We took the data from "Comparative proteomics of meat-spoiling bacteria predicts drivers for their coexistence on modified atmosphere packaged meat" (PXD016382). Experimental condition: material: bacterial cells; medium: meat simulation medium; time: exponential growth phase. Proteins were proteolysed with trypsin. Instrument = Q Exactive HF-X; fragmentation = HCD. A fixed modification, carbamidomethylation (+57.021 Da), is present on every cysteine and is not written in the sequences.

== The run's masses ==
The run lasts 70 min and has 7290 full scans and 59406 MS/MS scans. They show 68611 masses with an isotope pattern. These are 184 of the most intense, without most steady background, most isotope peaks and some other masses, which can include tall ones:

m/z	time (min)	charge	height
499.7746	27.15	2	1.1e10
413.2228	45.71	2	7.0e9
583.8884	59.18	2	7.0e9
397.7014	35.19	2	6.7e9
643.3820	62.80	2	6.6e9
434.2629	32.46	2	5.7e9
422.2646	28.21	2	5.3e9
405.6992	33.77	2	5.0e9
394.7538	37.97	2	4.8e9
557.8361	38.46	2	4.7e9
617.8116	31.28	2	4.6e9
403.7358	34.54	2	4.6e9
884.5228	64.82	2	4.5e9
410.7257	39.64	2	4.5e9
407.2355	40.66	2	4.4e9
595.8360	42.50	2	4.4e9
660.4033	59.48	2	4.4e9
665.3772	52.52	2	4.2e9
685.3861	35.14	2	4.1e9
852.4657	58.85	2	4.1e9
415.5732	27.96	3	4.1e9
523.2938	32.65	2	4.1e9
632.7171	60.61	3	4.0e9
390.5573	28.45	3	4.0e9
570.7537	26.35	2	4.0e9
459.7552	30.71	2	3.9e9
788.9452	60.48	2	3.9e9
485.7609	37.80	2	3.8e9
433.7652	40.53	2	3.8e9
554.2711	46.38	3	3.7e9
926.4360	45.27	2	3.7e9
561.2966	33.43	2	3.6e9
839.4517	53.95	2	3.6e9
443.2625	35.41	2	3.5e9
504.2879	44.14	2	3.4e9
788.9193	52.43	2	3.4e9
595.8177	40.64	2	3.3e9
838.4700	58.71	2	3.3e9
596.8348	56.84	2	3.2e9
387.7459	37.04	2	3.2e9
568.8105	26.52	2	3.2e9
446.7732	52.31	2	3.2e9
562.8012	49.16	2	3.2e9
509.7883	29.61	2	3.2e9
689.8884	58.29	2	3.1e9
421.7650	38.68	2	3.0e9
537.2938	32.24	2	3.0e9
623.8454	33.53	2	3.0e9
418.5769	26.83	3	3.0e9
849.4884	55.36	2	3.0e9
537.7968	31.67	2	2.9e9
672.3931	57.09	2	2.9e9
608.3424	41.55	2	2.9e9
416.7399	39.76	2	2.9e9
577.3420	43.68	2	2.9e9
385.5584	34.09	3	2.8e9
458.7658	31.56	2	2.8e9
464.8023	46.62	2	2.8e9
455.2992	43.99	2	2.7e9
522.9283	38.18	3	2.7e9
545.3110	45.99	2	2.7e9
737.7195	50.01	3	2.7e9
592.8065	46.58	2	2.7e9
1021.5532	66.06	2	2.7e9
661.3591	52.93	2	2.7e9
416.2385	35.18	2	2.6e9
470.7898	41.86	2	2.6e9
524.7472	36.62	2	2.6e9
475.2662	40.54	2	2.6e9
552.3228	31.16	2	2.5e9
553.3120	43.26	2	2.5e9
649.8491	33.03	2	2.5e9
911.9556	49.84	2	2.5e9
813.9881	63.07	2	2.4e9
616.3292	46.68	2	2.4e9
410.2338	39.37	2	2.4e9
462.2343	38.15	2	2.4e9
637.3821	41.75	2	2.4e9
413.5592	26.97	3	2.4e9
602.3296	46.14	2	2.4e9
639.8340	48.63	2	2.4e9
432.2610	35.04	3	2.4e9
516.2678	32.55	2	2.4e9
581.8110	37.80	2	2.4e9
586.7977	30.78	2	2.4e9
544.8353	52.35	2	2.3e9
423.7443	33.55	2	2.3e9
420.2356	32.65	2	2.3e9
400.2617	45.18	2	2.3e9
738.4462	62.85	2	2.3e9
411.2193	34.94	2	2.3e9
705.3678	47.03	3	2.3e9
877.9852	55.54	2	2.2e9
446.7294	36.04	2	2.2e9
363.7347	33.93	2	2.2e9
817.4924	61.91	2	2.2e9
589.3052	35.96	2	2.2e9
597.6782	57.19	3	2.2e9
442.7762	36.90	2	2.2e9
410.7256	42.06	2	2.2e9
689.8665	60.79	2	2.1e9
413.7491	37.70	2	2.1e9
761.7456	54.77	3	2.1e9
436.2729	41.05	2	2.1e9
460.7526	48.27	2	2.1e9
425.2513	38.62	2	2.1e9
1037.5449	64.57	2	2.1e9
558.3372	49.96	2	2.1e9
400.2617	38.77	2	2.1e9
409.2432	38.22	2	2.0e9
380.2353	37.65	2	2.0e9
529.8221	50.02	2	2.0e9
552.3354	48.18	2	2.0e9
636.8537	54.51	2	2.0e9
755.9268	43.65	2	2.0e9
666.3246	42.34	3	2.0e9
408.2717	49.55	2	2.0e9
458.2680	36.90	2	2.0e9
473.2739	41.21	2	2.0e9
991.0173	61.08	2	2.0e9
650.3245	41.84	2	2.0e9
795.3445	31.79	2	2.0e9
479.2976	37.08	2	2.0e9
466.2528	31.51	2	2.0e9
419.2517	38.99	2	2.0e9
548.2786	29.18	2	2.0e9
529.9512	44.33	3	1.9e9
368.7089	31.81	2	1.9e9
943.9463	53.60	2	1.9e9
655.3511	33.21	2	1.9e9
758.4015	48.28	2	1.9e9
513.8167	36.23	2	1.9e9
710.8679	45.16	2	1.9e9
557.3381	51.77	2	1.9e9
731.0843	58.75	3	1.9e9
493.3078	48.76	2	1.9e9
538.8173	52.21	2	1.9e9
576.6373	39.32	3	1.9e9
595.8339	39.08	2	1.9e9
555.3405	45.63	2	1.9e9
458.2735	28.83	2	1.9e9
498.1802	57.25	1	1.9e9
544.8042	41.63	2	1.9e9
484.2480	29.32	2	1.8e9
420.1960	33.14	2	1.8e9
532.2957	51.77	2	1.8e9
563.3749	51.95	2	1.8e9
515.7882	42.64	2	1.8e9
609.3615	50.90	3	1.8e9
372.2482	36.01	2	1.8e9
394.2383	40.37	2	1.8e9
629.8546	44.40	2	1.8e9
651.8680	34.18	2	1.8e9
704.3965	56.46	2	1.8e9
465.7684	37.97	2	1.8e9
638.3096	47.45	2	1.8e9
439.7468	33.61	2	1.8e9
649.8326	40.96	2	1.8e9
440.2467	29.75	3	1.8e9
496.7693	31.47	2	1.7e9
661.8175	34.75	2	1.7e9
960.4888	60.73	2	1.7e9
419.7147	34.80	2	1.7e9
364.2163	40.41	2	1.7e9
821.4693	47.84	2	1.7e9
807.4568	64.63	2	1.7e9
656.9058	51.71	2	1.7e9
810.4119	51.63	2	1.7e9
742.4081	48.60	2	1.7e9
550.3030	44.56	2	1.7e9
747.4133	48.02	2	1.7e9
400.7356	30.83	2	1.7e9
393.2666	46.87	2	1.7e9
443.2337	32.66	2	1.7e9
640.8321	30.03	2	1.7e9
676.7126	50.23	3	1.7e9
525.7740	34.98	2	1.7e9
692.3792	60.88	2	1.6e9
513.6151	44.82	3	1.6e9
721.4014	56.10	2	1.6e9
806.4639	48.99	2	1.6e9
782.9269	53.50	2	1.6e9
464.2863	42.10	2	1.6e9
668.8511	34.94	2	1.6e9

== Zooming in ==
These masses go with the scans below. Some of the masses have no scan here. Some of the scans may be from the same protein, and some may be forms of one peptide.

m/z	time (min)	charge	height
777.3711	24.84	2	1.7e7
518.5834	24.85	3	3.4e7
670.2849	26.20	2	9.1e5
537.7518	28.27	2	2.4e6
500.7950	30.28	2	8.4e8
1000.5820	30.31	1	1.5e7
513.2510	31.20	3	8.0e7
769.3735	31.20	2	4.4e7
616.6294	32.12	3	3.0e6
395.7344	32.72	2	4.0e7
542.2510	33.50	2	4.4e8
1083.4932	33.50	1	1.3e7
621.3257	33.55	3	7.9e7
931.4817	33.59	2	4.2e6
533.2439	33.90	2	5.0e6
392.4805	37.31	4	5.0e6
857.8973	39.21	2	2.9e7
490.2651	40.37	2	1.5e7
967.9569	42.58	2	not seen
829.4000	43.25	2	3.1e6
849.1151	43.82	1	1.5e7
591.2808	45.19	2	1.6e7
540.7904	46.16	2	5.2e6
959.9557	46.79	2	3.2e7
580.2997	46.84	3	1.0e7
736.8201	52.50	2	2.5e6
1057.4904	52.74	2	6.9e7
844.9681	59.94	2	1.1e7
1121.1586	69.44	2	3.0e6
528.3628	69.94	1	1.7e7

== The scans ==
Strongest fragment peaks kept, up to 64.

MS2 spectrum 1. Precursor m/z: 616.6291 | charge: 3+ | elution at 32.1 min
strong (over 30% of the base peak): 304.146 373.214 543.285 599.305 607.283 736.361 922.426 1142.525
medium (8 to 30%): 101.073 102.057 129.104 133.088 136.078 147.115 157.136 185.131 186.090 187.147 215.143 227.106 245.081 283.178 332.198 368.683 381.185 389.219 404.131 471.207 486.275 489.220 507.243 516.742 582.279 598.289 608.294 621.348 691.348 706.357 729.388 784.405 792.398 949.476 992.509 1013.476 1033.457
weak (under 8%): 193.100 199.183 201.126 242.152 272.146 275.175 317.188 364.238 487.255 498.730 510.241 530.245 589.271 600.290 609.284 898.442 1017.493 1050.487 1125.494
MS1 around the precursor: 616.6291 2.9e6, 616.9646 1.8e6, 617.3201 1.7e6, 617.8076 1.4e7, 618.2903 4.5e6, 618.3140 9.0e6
Putative IDs:
1. IIHEQYNDEVPESM[Oxidation]K, probability 99%
From: Endonuclease III (nth, A0A2X0QIR4)
Ions assigned: 147.12 = y1; 381.19 = y3; 607.28 = y5; 304.15 = y5^2; 706.36 = y6; 364.24 = b3; 621.35 = b5; 784.41 = b6; 898.44 = b7; 1013.48 = b8; 507.24 = b8^2; 1142.53 = b9; 129.10 = y1-18; 317.19 = y3-64; 543.29 = y5-64; 589.27 = y5-18; 272.15 = y5-64^2; 498.73 = b8-17^2; 1125.49 = b9-17; 199.18 = a2; 101.07 = imm. Q; 102.06 = imm. E; 136.08 = imm. Y

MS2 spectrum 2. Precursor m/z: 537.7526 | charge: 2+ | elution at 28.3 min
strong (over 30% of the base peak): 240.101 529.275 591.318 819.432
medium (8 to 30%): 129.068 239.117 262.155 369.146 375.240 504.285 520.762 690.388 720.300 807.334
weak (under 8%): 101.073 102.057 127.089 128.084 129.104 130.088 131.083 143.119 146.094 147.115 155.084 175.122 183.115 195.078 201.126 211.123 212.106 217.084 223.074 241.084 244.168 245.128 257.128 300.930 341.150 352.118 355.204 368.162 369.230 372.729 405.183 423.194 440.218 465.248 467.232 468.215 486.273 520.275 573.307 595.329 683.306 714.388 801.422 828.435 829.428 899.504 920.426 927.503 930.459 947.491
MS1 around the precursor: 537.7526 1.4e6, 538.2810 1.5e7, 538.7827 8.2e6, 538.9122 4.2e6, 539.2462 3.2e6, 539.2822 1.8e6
Putative IDs:
1. GPISPCGACR, probability 45%
From: Cytidine deaminase (cdd, A0A1D2LUU6), if the peptide is right
Ions assigned: 175.12 = y1; 720.30 = y6; 807.33 = y7; 920.43 = y8; 155.08 = b2; 355.20 = b4; 127.09 = a2

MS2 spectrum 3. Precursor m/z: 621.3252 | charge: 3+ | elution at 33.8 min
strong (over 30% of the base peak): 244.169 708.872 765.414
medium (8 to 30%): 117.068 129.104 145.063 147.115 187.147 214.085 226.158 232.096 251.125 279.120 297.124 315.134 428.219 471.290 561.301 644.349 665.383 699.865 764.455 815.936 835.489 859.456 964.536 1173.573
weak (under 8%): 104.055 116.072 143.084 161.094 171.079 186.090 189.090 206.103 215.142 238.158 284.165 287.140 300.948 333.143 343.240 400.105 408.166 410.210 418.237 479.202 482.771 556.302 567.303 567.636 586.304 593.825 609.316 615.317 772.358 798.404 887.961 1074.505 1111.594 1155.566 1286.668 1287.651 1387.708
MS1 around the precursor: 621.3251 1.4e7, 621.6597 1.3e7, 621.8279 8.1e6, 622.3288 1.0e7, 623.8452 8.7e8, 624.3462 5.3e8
Putative IDs:
1. SGSTIETTMRPDDKVPK, probability 99%
From: Elongation factor P (efp, A0A1D2LCJ3)
Ions assigned: 147.12 = y1; 244.17 = y2; 343.24 = y3; 593.83 = y10^2; 644.35 = y11^2; 708.87 = y12^2; 765.41 = y13^2; 815.94 = y14^2; 859.46 = y15^2; 887.96 = y16^2; 145.06 = b2; 232.10 = b3; 333.14 = b4; 129.10 = y1-18; 226.16 = y2-18; 699.87 = y12-18^2; 214.09 = b3-18; 315.13 = b4-18; 428.22 = b5-18; 117.07 = a2; 615.32 = p-18^3; 161.09 = internal ST-28; 171.08 = internal ST-18; 187.15 = internal TI-28; 189.09 = internal ST; 215.14 = internal TI; 104.06 = imm. M

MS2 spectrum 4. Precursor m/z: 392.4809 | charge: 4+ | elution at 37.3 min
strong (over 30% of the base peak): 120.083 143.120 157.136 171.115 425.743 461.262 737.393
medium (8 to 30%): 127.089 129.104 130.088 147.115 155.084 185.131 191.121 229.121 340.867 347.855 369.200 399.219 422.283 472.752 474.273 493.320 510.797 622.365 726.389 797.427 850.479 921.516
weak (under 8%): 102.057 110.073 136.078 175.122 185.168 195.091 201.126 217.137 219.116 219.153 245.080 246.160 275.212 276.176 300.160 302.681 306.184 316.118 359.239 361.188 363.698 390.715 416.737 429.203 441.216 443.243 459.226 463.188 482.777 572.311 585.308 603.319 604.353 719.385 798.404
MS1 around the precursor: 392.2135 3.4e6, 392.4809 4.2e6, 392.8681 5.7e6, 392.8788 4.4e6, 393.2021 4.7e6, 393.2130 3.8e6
Putative IDs:
1. LGHTIIKPFQADAR, probability 85%
From: 16S rRNA (cytosine(967)-C(5))-methyltransferase (CNY62_11780, A0A1D2LEB1)
Ions assigned: 175.12 = y1; 246.16 = y2; 361.19 = y3; 171.12 = b2; 143.12 = a2; 110.07 = imm. H; 120.08 = imm. F

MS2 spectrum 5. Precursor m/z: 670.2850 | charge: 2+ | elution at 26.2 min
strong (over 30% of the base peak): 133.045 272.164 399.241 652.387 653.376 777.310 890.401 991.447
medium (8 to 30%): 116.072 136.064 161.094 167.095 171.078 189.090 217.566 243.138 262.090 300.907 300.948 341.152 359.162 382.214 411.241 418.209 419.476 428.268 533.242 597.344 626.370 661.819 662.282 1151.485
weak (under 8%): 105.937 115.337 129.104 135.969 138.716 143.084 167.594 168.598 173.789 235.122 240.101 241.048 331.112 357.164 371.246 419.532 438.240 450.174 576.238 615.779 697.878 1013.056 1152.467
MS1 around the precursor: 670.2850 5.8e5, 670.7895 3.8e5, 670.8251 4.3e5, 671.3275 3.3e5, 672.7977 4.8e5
Putative IDs:
1. STCTIDEDENR, probability 99%
From: 16S rRNA (cytosine(967)-C(5))-methyltransferase (CNY62_11780, A0A1D2LEB1)
Ions assigned: 418.21 = y3; 533.24 = y4; 662.28 = y5; 777.31 = y6; 890.40 = y7; 991.45 = y8; 1151.49 = y9; 576.24 = y9^2; 189.09 = b2; 450.17 = b4; 171.08 = b2-18; 331.11 = b3-18; 161.09 = a2; 133.05 = imm. C(cam)

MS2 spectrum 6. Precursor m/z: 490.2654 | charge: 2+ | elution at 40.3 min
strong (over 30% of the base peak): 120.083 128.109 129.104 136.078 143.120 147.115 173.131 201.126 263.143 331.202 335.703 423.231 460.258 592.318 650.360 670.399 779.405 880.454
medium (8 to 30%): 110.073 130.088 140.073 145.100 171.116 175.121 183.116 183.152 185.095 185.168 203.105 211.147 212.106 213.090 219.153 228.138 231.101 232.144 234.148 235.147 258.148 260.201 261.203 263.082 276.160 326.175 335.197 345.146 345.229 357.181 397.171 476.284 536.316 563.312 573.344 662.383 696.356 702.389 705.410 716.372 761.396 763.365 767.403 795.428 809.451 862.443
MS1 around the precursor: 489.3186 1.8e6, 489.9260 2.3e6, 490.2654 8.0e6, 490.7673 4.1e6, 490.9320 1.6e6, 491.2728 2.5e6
Putative IDs:
1. VTENLFEK, probability 99%
From: Endonuclease III (nth, A0A2X0QIR4)
Ions assigned: 147.12 = y1; 276.16 = y2; 423.23 = y3; 536.32 = y4; 650.36 = y5; 779.41 = y6; 880.45 = y7; 201.13 = b2; 129.10 = y1-18; 130.09 = y1-17; 258.15 = y2-18; 761.40 = y6-18; 862.44 = y7-18; 183.12 = b2-18; 173.13 = a2; 345.15 = internal TEN; 357.18 = internal ENL; 120.08 = imm. F

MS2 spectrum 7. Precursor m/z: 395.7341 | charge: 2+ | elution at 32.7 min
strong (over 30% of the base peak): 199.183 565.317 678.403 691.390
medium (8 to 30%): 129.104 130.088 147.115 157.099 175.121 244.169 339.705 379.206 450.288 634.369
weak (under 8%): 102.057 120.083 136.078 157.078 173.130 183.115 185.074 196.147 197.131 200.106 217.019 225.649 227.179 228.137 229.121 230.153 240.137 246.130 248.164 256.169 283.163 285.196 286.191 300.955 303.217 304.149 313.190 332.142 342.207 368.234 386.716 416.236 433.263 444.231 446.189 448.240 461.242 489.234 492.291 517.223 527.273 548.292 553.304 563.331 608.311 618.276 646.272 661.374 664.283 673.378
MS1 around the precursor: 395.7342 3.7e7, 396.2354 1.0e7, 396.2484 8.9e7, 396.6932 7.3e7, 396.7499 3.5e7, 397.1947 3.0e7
Putative IDs:
1. VGAALMTK, probability 99%
From: Cytidine deaminase (cdd, A0A1D2LUU6)
Ions assigned: 147.12 = y1; 248.16 = y2; 379.21 = y3; 492.29 = y4; 563.33 = y5; 634.37 = y6; 691.39 = y7; 157.10 = b2; 228.14 = b3; 130.09 = y1-17; 230.15 = y2-18; 673.38 = y7-18; 129.10 = a2; 200.11 = internal GAA; 256.17 = internal AAL; 313.19 = internal GAAL

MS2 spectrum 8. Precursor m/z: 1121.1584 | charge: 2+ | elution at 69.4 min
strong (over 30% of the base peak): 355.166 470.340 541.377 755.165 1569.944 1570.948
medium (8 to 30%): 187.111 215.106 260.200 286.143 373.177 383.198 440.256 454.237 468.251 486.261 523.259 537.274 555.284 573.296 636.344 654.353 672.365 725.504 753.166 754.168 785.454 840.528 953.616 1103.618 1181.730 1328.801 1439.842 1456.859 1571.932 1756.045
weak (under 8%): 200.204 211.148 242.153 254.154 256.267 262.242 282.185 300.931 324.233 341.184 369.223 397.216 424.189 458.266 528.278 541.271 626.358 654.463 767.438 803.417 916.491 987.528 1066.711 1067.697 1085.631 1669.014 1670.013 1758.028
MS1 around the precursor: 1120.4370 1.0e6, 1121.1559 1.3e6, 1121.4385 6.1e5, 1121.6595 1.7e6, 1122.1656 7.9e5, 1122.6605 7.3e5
Putative IDs:
1. DVASLSVIQFDILDALAPLLK, probability 99%
From: 16S rRNA (cytosine(967)-C(5))-methyltransferase (CNY62_11780, A0A1D2LEB1)
Ions assigned: 260.20 = y2; 470.34 = y4; 541.38 = y5; 654.46 = y6; 725.50 = y7; 840.53 = y8; 953.62 = y9; 1181.73 = y11; 1328.80 = y12; 1456.86 = y13; 1569.94 = y14; 1669.01 = y15; 1756.05 = y16; 215.11 = b2; 286.14 = b3; 373.18 = b4; 486.26 = b5; 573.30 = b6; 672.37 = b7; 785.45 = b8; 1439.84 = y13-17; 355.17 = b4-18; 468.25 = b5-18; 555.28 = b6-18; 654.35 = b7-18; 767.44 = b8-18; 187.11 = a2; 458.27 = a5; 211.15 = internal PL; 242.15 = internal IQ; 282.19 = internal LAP; 324.23 = internal PLL; 1570.95 = y14 isotope; 1670.01 = y15 isotope

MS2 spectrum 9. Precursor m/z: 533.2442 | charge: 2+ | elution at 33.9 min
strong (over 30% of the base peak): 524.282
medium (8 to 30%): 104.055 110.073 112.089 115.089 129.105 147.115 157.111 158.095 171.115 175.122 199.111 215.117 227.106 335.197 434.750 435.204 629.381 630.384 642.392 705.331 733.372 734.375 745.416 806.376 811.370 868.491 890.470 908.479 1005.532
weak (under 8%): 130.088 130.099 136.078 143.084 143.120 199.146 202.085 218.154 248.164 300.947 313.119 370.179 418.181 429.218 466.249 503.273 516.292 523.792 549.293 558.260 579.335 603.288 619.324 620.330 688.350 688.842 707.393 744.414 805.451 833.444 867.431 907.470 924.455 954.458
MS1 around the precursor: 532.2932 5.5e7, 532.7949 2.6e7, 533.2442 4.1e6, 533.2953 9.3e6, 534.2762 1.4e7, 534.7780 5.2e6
Putative IDs:
1. AGMTFEQD[Dehydrated]GK, probability 35%
2. AGMTFE[Dehydrated]QDGK, probability 5%
The site of the modification is ambiguous.
From: Elongation factor P (efp, A0A1D2LCJ3), if the peptide is right
Ions assigned (first sequence): 147.12 = y1; 558.26 = y5; 705.33 = y6; 806.38 = y7; 130.09 = y1-17; 104.06 = imm. M

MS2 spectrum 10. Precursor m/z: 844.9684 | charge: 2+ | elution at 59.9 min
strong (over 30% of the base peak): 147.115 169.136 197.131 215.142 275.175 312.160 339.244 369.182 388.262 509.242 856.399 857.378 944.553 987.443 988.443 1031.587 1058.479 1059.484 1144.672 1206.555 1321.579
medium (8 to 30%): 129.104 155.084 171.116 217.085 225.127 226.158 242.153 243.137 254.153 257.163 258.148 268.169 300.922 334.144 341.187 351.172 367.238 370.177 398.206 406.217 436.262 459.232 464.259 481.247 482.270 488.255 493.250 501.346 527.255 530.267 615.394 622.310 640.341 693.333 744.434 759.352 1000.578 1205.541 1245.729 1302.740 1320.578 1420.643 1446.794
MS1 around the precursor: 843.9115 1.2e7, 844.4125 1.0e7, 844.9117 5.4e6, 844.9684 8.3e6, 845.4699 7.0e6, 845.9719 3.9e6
Putative IDs:
1. ELGSGTLSSLENILQK, probability 99%
From: LysR family transcriptional regulator (BTBSAS_80106, A0A1D2LWC2)
Ions assigned: 147.12 = y1; 275.18 = y2; 388.26 = y3; 501.35 = y4; 615.39 = y5; 744.43 = y6; 944.55 = y8; 1031.59 = y9; 1144.67 = y10; 1245.73 = y11; 1302.74 = y12; 1446.79 = y14; 243.14 = b2; 129.10 = y1-18; 257.16 = y2-18; 258.15 = y2-17; 225.13 = b2-18; 369.18 = b4-18; 527.26 = b6-18; 640.34 = b7-18; 215.14 = a2
Further peaks fit a co-eluting peptide: LGPVDFAMYAESMGAK [z=2] - 171.12 = b2; 268.17 = b3; 367.24 = b4; 406.22 = y4; 482.27 = b5; 493.25 = y5; 693.33 = y7; 856.40 = y8; 987.44 = y9; 1058.48 = y10; 1205.54 = y11; 1320.58 = y12

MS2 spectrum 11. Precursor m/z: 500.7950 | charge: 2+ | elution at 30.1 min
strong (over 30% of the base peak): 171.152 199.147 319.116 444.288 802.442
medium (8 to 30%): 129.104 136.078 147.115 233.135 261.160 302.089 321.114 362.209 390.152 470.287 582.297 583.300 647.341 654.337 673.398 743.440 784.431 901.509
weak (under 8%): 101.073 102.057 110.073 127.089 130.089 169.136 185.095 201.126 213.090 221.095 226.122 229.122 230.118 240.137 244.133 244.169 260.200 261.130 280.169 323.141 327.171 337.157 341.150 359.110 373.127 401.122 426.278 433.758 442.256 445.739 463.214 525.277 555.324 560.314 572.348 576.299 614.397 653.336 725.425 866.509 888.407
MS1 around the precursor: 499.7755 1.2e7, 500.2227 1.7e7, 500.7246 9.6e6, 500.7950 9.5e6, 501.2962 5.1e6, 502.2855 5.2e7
Putative IDs:
1. VVETQPSIK, probability 99%
From: Elongation factor P (efp, A0A1D2LCJ3)
Ions assigned: 147.12 = y1; 260.20 = y2; 444.29 = y4; 572.35 = y5; 673.40 = y6; 802.44 = y7; 901.51 = y8; 199.15 = b2; 129.10 = y1-18; 130.09 = y1-17; 426.28 = y4-18; 555.32 = y5-17; 784.43 = y7-18; 442.26 = y8-18^2; 171.15 = a2; 185.10 = internal PS; 201.13 = internal SI; 226.12 = internal QP; 229.12 = internal VE; 230.12 = internal TQ; 327.17 = internal TQP; 101.07 = imm. Q; 102.06 = imm. E

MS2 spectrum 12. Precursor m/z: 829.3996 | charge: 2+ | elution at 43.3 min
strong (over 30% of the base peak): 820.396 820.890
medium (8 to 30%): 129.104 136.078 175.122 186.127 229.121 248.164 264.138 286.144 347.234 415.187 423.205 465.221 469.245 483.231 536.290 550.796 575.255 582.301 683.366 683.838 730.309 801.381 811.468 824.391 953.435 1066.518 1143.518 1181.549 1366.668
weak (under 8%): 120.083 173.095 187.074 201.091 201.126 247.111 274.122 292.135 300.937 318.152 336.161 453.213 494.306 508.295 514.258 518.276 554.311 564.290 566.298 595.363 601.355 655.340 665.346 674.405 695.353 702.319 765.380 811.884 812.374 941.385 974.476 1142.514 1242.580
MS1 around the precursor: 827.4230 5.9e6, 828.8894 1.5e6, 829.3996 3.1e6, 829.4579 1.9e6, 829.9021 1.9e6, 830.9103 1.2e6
Putative IDs:
1. QYGKDIEEELYDR, probability 99%
From: 16S rRNA (cytosine(967)-C(5))-methyltransferase (CNY62_11780, A0A1D2LEB1)
Ions assigned: 175.12 = y1; 453.21 = y3; 566.30 = y4; 824.39 = y6; 953.44 = y7; 1066.52 = y8; 1181.55 = y9; 1366.67 = y11; 683.84 = y11^2; 292.14 = b2; 274.12 = b2-18; 575.26 = b5-17; 264.14 = a2; 820.40 = p-18^2; 820.89 = p-17^2; 186.13 = internal GK; 201.13 = internal DI-28; 229.12 = internal DI; 136.08 = imm. Y

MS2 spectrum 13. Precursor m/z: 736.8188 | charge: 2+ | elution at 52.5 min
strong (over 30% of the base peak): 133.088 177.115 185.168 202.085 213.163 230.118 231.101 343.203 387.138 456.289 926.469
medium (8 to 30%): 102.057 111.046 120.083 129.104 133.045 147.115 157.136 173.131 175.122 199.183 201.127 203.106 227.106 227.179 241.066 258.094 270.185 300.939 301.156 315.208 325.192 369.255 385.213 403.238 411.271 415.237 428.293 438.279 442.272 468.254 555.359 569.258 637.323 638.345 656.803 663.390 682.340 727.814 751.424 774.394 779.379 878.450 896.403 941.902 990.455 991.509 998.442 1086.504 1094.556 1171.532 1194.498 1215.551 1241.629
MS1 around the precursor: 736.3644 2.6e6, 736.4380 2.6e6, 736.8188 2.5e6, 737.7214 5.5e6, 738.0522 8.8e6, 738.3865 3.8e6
Putative IDs:
1. CPECPFLSFCR, probability 99%
From: Endonuclease III (nth, A0A2X0QIR4)
Ions assigned: 175.12 = y1; 569.26 = y4; 682.34 = y5; 926.47 = y7; 1086.50 = y8; 1215.55 = y9; 656.80 = y10^2; 258.09 = b2; 387.14 = b3; 133.05 = a1; 727.81 = p-18^2; 102.06 = imm. E; 120.08 = imm. F
Further peaks fit a co-eluting peptide: LGEHNIDVLEGNEQFINAAK [z=3] - 147.12 = y1; 403.24 = y4; 663.39 = y6; 779.38 = b7; 878.45 = b8

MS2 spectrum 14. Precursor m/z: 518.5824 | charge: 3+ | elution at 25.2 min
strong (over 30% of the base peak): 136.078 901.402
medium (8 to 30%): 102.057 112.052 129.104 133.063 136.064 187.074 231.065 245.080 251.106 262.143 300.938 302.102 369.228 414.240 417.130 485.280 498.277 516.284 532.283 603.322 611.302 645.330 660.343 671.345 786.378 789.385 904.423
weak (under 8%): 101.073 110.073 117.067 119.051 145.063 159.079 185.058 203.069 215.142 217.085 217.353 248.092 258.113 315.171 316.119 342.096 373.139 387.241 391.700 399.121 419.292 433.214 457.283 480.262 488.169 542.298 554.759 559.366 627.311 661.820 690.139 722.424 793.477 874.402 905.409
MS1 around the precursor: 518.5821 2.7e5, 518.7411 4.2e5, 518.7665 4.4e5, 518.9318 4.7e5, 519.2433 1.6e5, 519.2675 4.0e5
Compared with scan 3, this peptide measures about 308.23 Da lighter. The peaks in common include that scan's b2. Moved by the same mass, divided by the ion's charge: that scan's y12^2 to 554.76 (y9^2 here), y13^2 to 611.30 (y10^2 here), y14^2 to 661.82 (y11^2 here).
Putative IDs:
1. SGSTIETTM[Oxidation]RPDDK, probability 90%
From: Elongation factor P (efp, A0A1D2LCJ3)
Ions assigned: 262.14 = y2; 554.76 = y9^2; 611.30 = y10^2; 661.82 = y11^2; 145.06 = b2; 129.10 = y1-18; 117.07 = a2; 102.06 = imm. E

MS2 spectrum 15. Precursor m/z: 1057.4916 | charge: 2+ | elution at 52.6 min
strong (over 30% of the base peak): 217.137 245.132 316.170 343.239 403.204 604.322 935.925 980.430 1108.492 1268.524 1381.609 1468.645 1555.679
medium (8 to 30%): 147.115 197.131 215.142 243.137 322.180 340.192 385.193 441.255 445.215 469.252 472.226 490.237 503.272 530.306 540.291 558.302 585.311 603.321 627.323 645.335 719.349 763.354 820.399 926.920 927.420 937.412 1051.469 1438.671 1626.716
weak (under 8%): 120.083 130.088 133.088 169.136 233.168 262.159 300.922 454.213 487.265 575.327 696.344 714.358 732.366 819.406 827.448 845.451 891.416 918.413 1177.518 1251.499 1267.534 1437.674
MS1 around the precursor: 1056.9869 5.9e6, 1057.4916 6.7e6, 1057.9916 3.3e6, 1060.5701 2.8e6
Putative IDs: no peptide assigned

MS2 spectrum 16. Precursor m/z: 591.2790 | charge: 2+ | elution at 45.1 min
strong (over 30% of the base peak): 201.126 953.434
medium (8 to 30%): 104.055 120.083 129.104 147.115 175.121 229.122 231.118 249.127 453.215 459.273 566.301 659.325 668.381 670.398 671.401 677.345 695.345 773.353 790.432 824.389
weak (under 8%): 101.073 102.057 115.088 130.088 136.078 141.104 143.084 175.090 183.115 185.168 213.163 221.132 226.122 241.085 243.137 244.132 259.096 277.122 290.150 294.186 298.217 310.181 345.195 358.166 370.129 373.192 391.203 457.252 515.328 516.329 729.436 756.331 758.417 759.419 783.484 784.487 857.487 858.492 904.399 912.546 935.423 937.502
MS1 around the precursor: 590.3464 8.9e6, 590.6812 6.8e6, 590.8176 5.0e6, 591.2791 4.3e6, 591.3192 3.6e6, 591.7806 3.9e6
Relative to scan 12, the neutral mass is about 476.24 Da lighter. Recurring here: scan 12's y1, y3, y4, y6 and y7.
Putative IDs:
1. DIEEELYDR, probability 99%
From: 16S rRNA (cytosine(967)-C(5))-methyltransferase (CNY62_11780, A0A1D2LEB1)
Ions assigned: 175.12 = y1; 290.15 = y2; 453.22 = y3; 566.30 = y4; 695.35 = y5; 824.39 = y6; 953.43 = y7; 229.12 = b2; 358.17 = b3; 935.42 = y7-18; 201.13 = a2; 241.09 = internal EE-18; 243.14 = internal IE; 259.10 = internal EE; 102.06 = imm. E; 136.08 = imm. Y

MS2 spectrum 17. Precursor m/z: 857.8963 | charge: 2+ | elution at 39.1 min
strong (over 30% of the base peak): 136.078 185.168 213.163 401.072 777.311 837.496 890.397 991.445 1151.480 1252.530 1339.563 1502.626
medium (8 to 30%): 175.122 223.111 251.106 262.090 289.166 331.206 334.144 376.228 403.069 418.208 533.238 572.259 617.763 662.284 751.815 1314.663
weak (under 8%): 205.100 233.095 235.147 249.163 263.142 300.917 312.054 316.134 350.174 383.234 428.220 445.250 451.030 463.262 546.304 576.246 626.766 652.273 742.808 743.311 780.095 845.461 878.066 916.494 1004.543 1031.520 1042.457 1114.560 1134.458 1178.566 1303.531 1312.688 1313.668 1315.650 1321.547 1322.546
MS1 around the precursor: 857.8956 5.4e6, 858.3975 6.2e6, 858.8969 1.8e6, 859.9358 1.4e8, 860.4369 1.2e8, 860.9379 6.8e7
Compared with scan 5, this peptide measures about 375.22 Da heavier. The peaks in common include scan 5's y3, y4, y5, y6, y7, y8, y9 and y9^2.
Putative IDs:
1. LVYSTCTIDEDENR, probability 99%
From: 16S rRNA (cytosine(967)-C(5))-methyltransferase (CNY62_11780, A0A1D2LEB1)
Ions assigned: 175.12 = y1; 289.17 = y2; 418.21 = y3; 533.24 = y4; 662.28 = y5; 777.31 = y6; 890.40 = y7; 991.45 = y8; 1151.48 = y9; 576.25 = y9^2; 1252.53 = y10; 626.77 = y10^2; 1339.56 = y11; 1502.63 = y12; 751.82 = y12^2; 213.16 = b2; 376.23 = b3; 463.26 = b4; 1134.46 = y9-17; 617.76 = y10-18^2; 1321.55 = y11-18; 1322.55 = y11-17; 742.81 = y12-18^2; 743.31 = y12-17^2; 445.25 = b4-18; 546.30 = b5-18; 185.17 = a2; 223.11 = internal YS-28; 233.10 = internal YS-18; 235.15 = internal VY-28; 251.11 = internal YS; 262.09 = internal TC; 263.14 = internal VY; 350.17 = internal VYS; 136.08 = imm. Y

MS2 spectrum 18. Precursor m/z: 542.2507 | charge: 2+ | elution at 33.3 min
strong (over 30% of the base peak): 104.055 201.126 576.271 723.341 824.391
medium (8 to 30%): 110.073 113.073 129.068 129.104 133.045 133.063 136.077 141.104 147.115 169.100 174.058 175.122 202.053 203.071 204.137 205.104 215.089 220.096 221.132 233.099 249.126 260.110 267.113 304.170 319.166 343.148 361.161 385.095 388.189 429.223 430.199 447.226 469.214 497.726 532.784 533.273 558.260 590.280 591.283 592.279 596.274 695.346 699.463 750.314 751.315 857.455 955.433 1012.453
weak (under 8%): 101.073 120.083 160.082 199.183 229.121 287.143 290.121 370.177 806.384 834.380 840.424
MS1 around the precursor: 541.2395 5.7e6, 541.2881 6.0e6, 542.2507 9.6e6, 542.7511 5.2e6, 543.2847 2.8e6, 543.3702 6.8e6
Putative IDs:
1. AGMTFEQDGK, probability 99%
From: Elongation factor P (efp, A0A1D2LCJ3)
Ions assigned: 147.12 = y1; 204.14 = y2; 319.17 = y3; 447.23 = y4; 576.27 = y5; 723.34 = y6; 824.39 = y7; 955.43 = y8; 1012.45 = y9; 129.07 = b2; 260.11 = b3; 361.16 = b4; 129.10 = y1-18; 430.20 = y4-17; 558.26 = y5-18; 806.38 = y7-18; 469.21 = y8-18^2; 497.73 = y9-18^2; 343.15 = b4-18; 101.07 = a2; 205.10 = internal MT-28; 215.09 = internal MT-18; 221.13 = internal TF-28; 233.10 = internal MT; 249.13 = internal TF; 290.12 = internal GMT; 104.06 = imm. M; 120.08 = imm. F

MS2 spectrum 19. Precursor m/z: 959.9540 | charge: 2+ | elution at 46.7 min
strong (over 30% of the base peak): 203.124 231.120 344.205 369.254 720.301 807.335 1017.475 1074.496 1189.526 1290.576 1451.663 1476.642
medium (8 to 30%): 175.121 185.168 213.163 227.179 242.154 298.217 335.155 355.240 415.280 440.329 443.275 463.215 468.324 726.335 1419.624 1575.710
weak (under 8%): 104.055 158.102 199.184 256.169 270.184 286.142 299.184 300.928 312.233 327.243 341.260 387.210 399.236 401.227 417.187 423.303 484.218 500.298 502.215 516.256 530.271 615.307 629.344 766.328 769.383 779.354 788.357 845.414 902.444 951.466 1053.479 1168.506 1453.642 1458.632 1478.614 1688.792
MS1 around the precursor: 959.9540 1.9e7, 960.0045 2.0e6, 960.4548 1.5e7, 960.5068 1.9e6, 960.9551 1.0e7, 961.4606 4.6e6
Putative IDs:
1. MVIVGETDGPISPCGACR, probability 90%
From: Cytidine deaminase (cdd, A0A1D2LUU6)
Ions assigned: 175.12 = y1; 335.16 = y2; 463.22 = y4; 720.30 = y6; 807.34 = y7; 1017.48 = y9; 1074.50 = y10; 1189.53 = y11; 1290.58 = y12; 1419.62 = y13; 1476.64 = y14; 1575.71 = y15; 788.36 = y15^2; 1688.79 = y16; 231.12 = b2; 344.21 = b3; 443.28 = b4; 500.30 = b5; 629.34 = b6; 845.41 = b8; 902.44 = b9; 1458.63 = y14-18; 779.35 = y15-18^2; 203.12 = a2; 415.28 = a4; 185.17 = internal VI-28; 213.16 = internal VI; 270.18 = internal IVG; 286.14 = internal VGE; 312.23 = internal VIV; 104.06 = imm. M
Further peaks fit a co-eluting peptide: LIAAVPSVDTSVCSQESR [z=2] - 227.18 = b2; 298.22 = b3; 369.25 = b4; 468.32 = b5; 766.33 = y6; 1053.48 = y9; 1168.51 = y10; 1451.66 = y13

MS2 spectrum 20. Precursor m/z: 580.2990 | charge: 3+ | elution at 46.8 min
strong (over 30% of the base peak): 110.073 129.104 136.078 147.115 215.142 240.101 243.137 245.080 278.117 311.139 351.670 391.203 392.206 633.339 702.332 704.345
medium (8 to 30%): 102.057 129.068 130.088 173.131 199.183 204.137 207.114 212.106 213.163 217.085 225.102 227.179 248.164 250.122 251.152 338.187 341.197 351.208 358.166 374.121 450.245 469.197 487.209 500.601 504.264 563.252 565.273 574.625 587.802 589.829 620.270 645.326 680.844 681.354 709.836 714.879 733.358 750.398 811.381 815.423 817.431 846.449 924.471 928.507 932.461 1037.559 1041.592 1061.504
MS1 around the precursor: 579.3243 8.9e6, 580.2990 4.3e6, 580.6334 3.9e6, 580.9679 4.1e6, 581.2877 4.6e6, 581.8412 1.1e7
Putative IDs:
1. [Gln->pyro-Glu]-QQAYSHLLIHDAMTK, probability 99%
From: 16S rRNA (cytosine(967)-C(5))-methyltransferase (CNY62_11780, A0A1D2LEB1)
Ions assigned: 147.12 = y1; 248.16 = y2; 450.25 = y4; 565.27 = y5; 702.33 = y6; 351.67 = y6^2; 815.42 = y7; 928.51 = y8; 1041.59 = y9; 589.83 = y10^2; 714.88 = y12^2; 750.40 = y13^2; 500.60 = y13^3; 240.10 = b2; 311.14 = b3; 811.38 = b7; 924.47 = b8; 1037.56 = b9; 645.33 = b11^2; 680.84 = b12^2; 129.10 = y1-18; 130.09 = y1-17; 212.11 = a2; 574.63 = p-17^3; 199.18 = internal LL-28; 225.10 = internal SH; 227.18 = internal LL; 251.15 = internal HL; 338.19 = internal SHL; 110.07 = imm. H; 136.08 = imm. Y

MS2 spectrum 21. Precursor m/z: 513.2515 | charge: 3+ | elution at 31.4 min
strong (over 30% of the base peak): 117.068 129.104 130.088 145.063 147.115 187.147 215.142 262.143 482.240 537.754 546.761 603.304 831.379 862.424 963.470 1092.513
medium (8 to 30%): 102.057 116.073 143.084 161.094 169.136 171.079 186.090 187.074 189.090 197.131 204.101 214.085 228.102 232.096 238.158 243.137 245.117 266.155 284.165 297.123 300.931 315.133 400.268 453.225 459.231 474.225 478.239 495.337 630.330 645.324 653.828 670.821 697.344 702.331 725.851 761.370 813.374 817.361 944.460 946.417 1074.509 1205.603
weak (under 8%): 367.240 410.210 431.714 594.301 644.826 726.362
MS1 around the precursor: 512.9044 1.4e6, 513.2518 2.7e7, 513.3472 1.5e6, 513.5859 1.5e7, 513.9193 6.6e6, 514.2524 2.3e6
Against scan 14, this peptide measures about 15.99 Da lighter. Recurring here: scan 14's b2 and y2. Moved by the same mass, divided by the ion's charge: that scan's y9^2 to 546.76, y10^2 to 603.30, y11^2 to 653.83.
Putative IDs:
1. SGSTIETTMRPDDK, probability 99%
From: Elongation factor P (efp, A0A1D2LCJ3)
Ions assigned: 147.12 = y1; 262.14 = y2; 189.09 = y3^2; 474.23 = y4; 630.33 = y5; 761.37 = y6; 862.42 = y7; 431.71 = y7^2; 963.47 = y8; 482.24 = y8^2; 1092.51 = y9; 546.76 = y9^2; 1205.60 = y10; 603.30 = y10^2; 653.83 = y11^2; 697.34 = y12^2; 725.85 = y13^2; 145.06 = b2; 232.10 = b3; 129.10 = y1-18; 130.09 = y1-17; 245.12 = y2-17; 1074.51 = y9-18; 537.75 = y9-18^2; 594.30 = y10-18^2; 644.83 = y11-18^2; 214.09 = b3-18; 315.13 = b4-18; 117.07 = a2; 204.10 = a3; 187.15 = internal TI-28; 197.13 = internal TI-18; 215.14 = internal TI; 243.14 = internal IE; 102.06 = imm. E; 645.32 = y11-18^2 isotope

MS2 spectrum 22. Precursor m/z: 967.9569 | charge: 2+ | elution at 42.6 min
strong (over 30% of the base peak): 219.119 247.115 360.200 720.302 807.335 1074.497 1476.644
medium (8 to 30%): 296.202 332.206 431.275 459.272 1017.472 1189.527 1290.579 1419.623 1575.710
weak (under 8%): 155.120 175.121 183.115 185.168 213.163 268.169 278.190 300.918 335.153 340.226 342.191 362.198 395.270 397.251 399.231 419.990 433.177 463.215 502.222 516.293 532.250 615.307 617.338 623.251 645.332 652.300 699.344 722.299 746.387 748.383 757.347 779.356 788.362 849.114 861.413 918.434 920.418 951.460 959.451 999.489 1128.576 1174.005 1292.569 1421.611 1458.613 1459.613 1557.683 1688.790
Against scan 19, this peptide measures about 16.01 Da heavier. Recurring here: scan 19's y10, y11, y12, y13, y14, y15, y15^2 and y16. Shifted by that mass: scan 19's b4 to 459.27, b5 to 516.29, b8 to 861.41, b9 to 918.43.
Putative IDs:
1. M[Oxidation]VIVGETDGPISPCGACR, probability 99%
From: Cytidine deaminase (cdd, A0A1D2LUU6)
Ions assigned: 175.12 = y1; 335.15 = y2; 463.22 = y4; 623.25 = y5; 720.30 = y6; 807.34 = y7; 920.42 = y8; 1017.47 = y9; 1074.50 = y10; 1189.53 = y11; 1290.58 = y12; 1419.62 = y13; 1476.64 = y14; 1575.71 = y15; 788.36 = y15^2; 1688.79 = y16; 247.12 = b2; 360.20 = b3; 459.27 = b4; 516.29 = b5; 645.33 = b6; 746.39 = b7; 861.41 = b8; 918.43 = b9; 1128.58 = b11; 1459.61 = y14-17; 779.36 = y15-18^2; 183.12 = b2-64; 296.20 = b3-64; 342.19 = b3-18; 395.27 = b4-64; 219.12 = a2; 332.21 = a3; 431.28 = a4; 617.34 = a6; 959.45 = p-17^2; 185.17 = internal VI-28; 213.16 = internal VI; 268.17 = internal GPI; 399.23 = internal IVGE

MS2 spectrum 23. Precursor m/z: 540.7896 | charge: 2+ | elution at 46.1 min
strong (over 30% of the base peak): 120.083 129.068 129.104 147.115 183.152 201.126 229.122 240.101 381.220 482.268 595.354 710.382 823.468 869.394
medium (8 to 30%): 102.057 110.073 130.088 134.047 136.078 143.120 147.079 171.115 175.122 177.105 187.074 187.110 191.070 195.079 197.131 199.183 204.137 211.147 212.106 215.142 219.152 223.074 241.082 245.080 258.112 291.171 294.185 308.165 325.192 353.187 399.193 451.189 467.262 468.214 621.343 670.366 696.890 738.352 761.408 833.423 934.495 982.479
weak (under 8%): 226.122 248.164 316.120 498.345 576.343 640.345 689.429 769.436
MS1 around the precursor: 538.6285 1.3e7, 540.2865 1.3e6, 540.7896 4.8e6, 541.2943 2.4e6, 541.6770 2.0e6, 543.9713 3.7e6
Putative IDs:
1. EQIDITSFK, probability 99%
From: LysR family transcriptional regulator (BTBSAS_80106, A0A1D2LWC2)
Ions assigned: 147.12 = y1; 294.19 = y2; 381.22 = y3; 482.27 = y4; 595.35 = y5; 710.38 = y6; 823.47 = y7; 258.11 = b2; 129.10 = y1-18; 130.09 = y1-17; 934.50 = y8-17; 467.26 = y8-18^2; 240.10 = b2-18; 353.19 = b3-18; 468.21 = b4-18; 102.06 = a1; 197.13 = internal IT-18; 201.13 = internal ID-28; 215.14 = internal IT; 229.12 = internal ID; 120.08 = imm. F

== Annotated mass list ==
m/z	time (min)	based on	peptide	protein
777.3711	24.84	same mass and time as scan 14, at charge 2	SGSTIETTM[Oxidation]RPDDK	efp
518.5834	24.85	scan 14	SGSTIETTM[Oxidation]RPDDK	efp
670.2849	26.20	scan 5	STCTIDEDENR	16S rRNA (cytosine(967)-C(5))-methyltransferase (A0A1D2LEB1)
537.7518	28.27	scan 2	GPISPCGACR (only a guess)	cdd, if the peptide is right
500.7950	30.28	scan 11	VVETQPSIK	efp
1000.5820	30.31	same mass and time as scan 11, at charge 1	VVETQPSIK	efp
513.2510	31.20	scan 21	SGSTIETTMRPDDK	efp
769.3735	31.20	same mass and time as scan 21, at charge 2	SGSTIETTMRPDDK	efp
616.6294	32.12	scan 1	IIHEQYNDEVPESM[Oxidation]K	nth
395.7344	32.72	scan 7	VGAALMTK	cdd
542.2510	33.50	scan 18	AGMTFEQDGK	efp
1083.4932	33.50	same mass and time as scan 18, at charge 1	AGMTFEQDGK	efp
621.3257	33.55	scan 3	SGSTIETTMRPDDKVPK	efp
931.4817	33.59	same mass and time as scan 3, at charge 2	SGSTIETTMRPDDKVPK	efp
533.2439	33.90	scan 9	AGMTFEQD[Dehydrated]GK (only a guess)	efp, if the peptide is right
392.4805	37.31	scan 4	LGHTIIKPFQADAR	16S rRNA (cytosine(967)-C(5))-methyltransferase (A0A1D2LEB1)
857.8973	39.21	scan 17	LVYSTCTIDEDENR	16S rRNA (cytosine(967)-C(5))-methyltransferase (A0A1D2LEB1)
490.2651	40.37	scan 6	VTENLFEK	nth
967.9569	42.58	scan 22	M[Oxidation]VIVGETDGPISPCGACR	cdd
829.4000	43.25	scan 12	QYGKDIEEELYDR	16S rRNA (cytosine(967)-C(5))-methyltransferase (A0A1D2LEB1)
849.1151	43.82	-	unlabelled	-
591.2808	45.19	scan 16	DIEEELYDR	16S rRNA (cytosine(967)-C(5))-methyltransferase (A0A1D2LEB1)
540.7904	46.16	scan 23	EQIDITSFK	LysR family transcriptional regulator (A0A1D2LWC2)
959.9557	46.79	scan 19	MVIVGETDGPISPCGACR	cdd
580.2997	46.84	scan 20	[Gln->pyro-Glu]-QQAYSHLLIHDAMTK	16S rRNA (cytosine(967)-C(5))-methyltransferase (A0A1D2LEB1)
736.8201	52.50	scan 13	CPECPFLSFCR	nth
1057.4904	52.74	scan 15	unlabelled	-
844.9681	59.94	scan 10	ELGSGTLSSLENILQK	LysR family transcriptional regulator (A0A1D2LWC2)
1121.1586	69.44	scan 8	DVASLSVIQFDILDALAPLLK	16S rRNA (cytosine(967)-C(5))-methyltransferase (A0A1D2LEB1)
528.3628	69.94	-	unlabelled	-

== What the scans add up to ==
- Scans 1, 6 and 13: 3 peptides of Endonuclease III (nth, A0A2X0QIR4). These scans cover residues 51-58, 96-110 and 196-206 of its 219 residues.
- Scans 3, 11, 14, 18 and 21: 4 peptides of Elongation factor P (efp, A0A1D2LCJ3). These scans cover residues 9-18, 46-62 and 133-141 of its 187 residues. Scan 9 may belong here too.
- Scans 4, 5, 8, 12, 16, 17 and 20: 7 peptides of 16S rRNA (cytosine(967)-C(5))-methyltransferase (CNY62_11780, A0A1D2LEB1). These scans cover residues 21-35, 301-327, 354-374 and 379-392 of its 445 residues.
- Scans 7, 19 and 22: 2 peptides of Cytidine deaminase (cdd, A0A1D2LUU6). These scans cover residues 26-33 and 73-90 of its 131 residues. Scan 2 may belong here too.
- Scans 10 and 23: 2 peptides of LysR family transcriptional regulator (BTBSAS_80106, A0A1D2LWC2). These scans cover residues 191-215 of its 289 residues.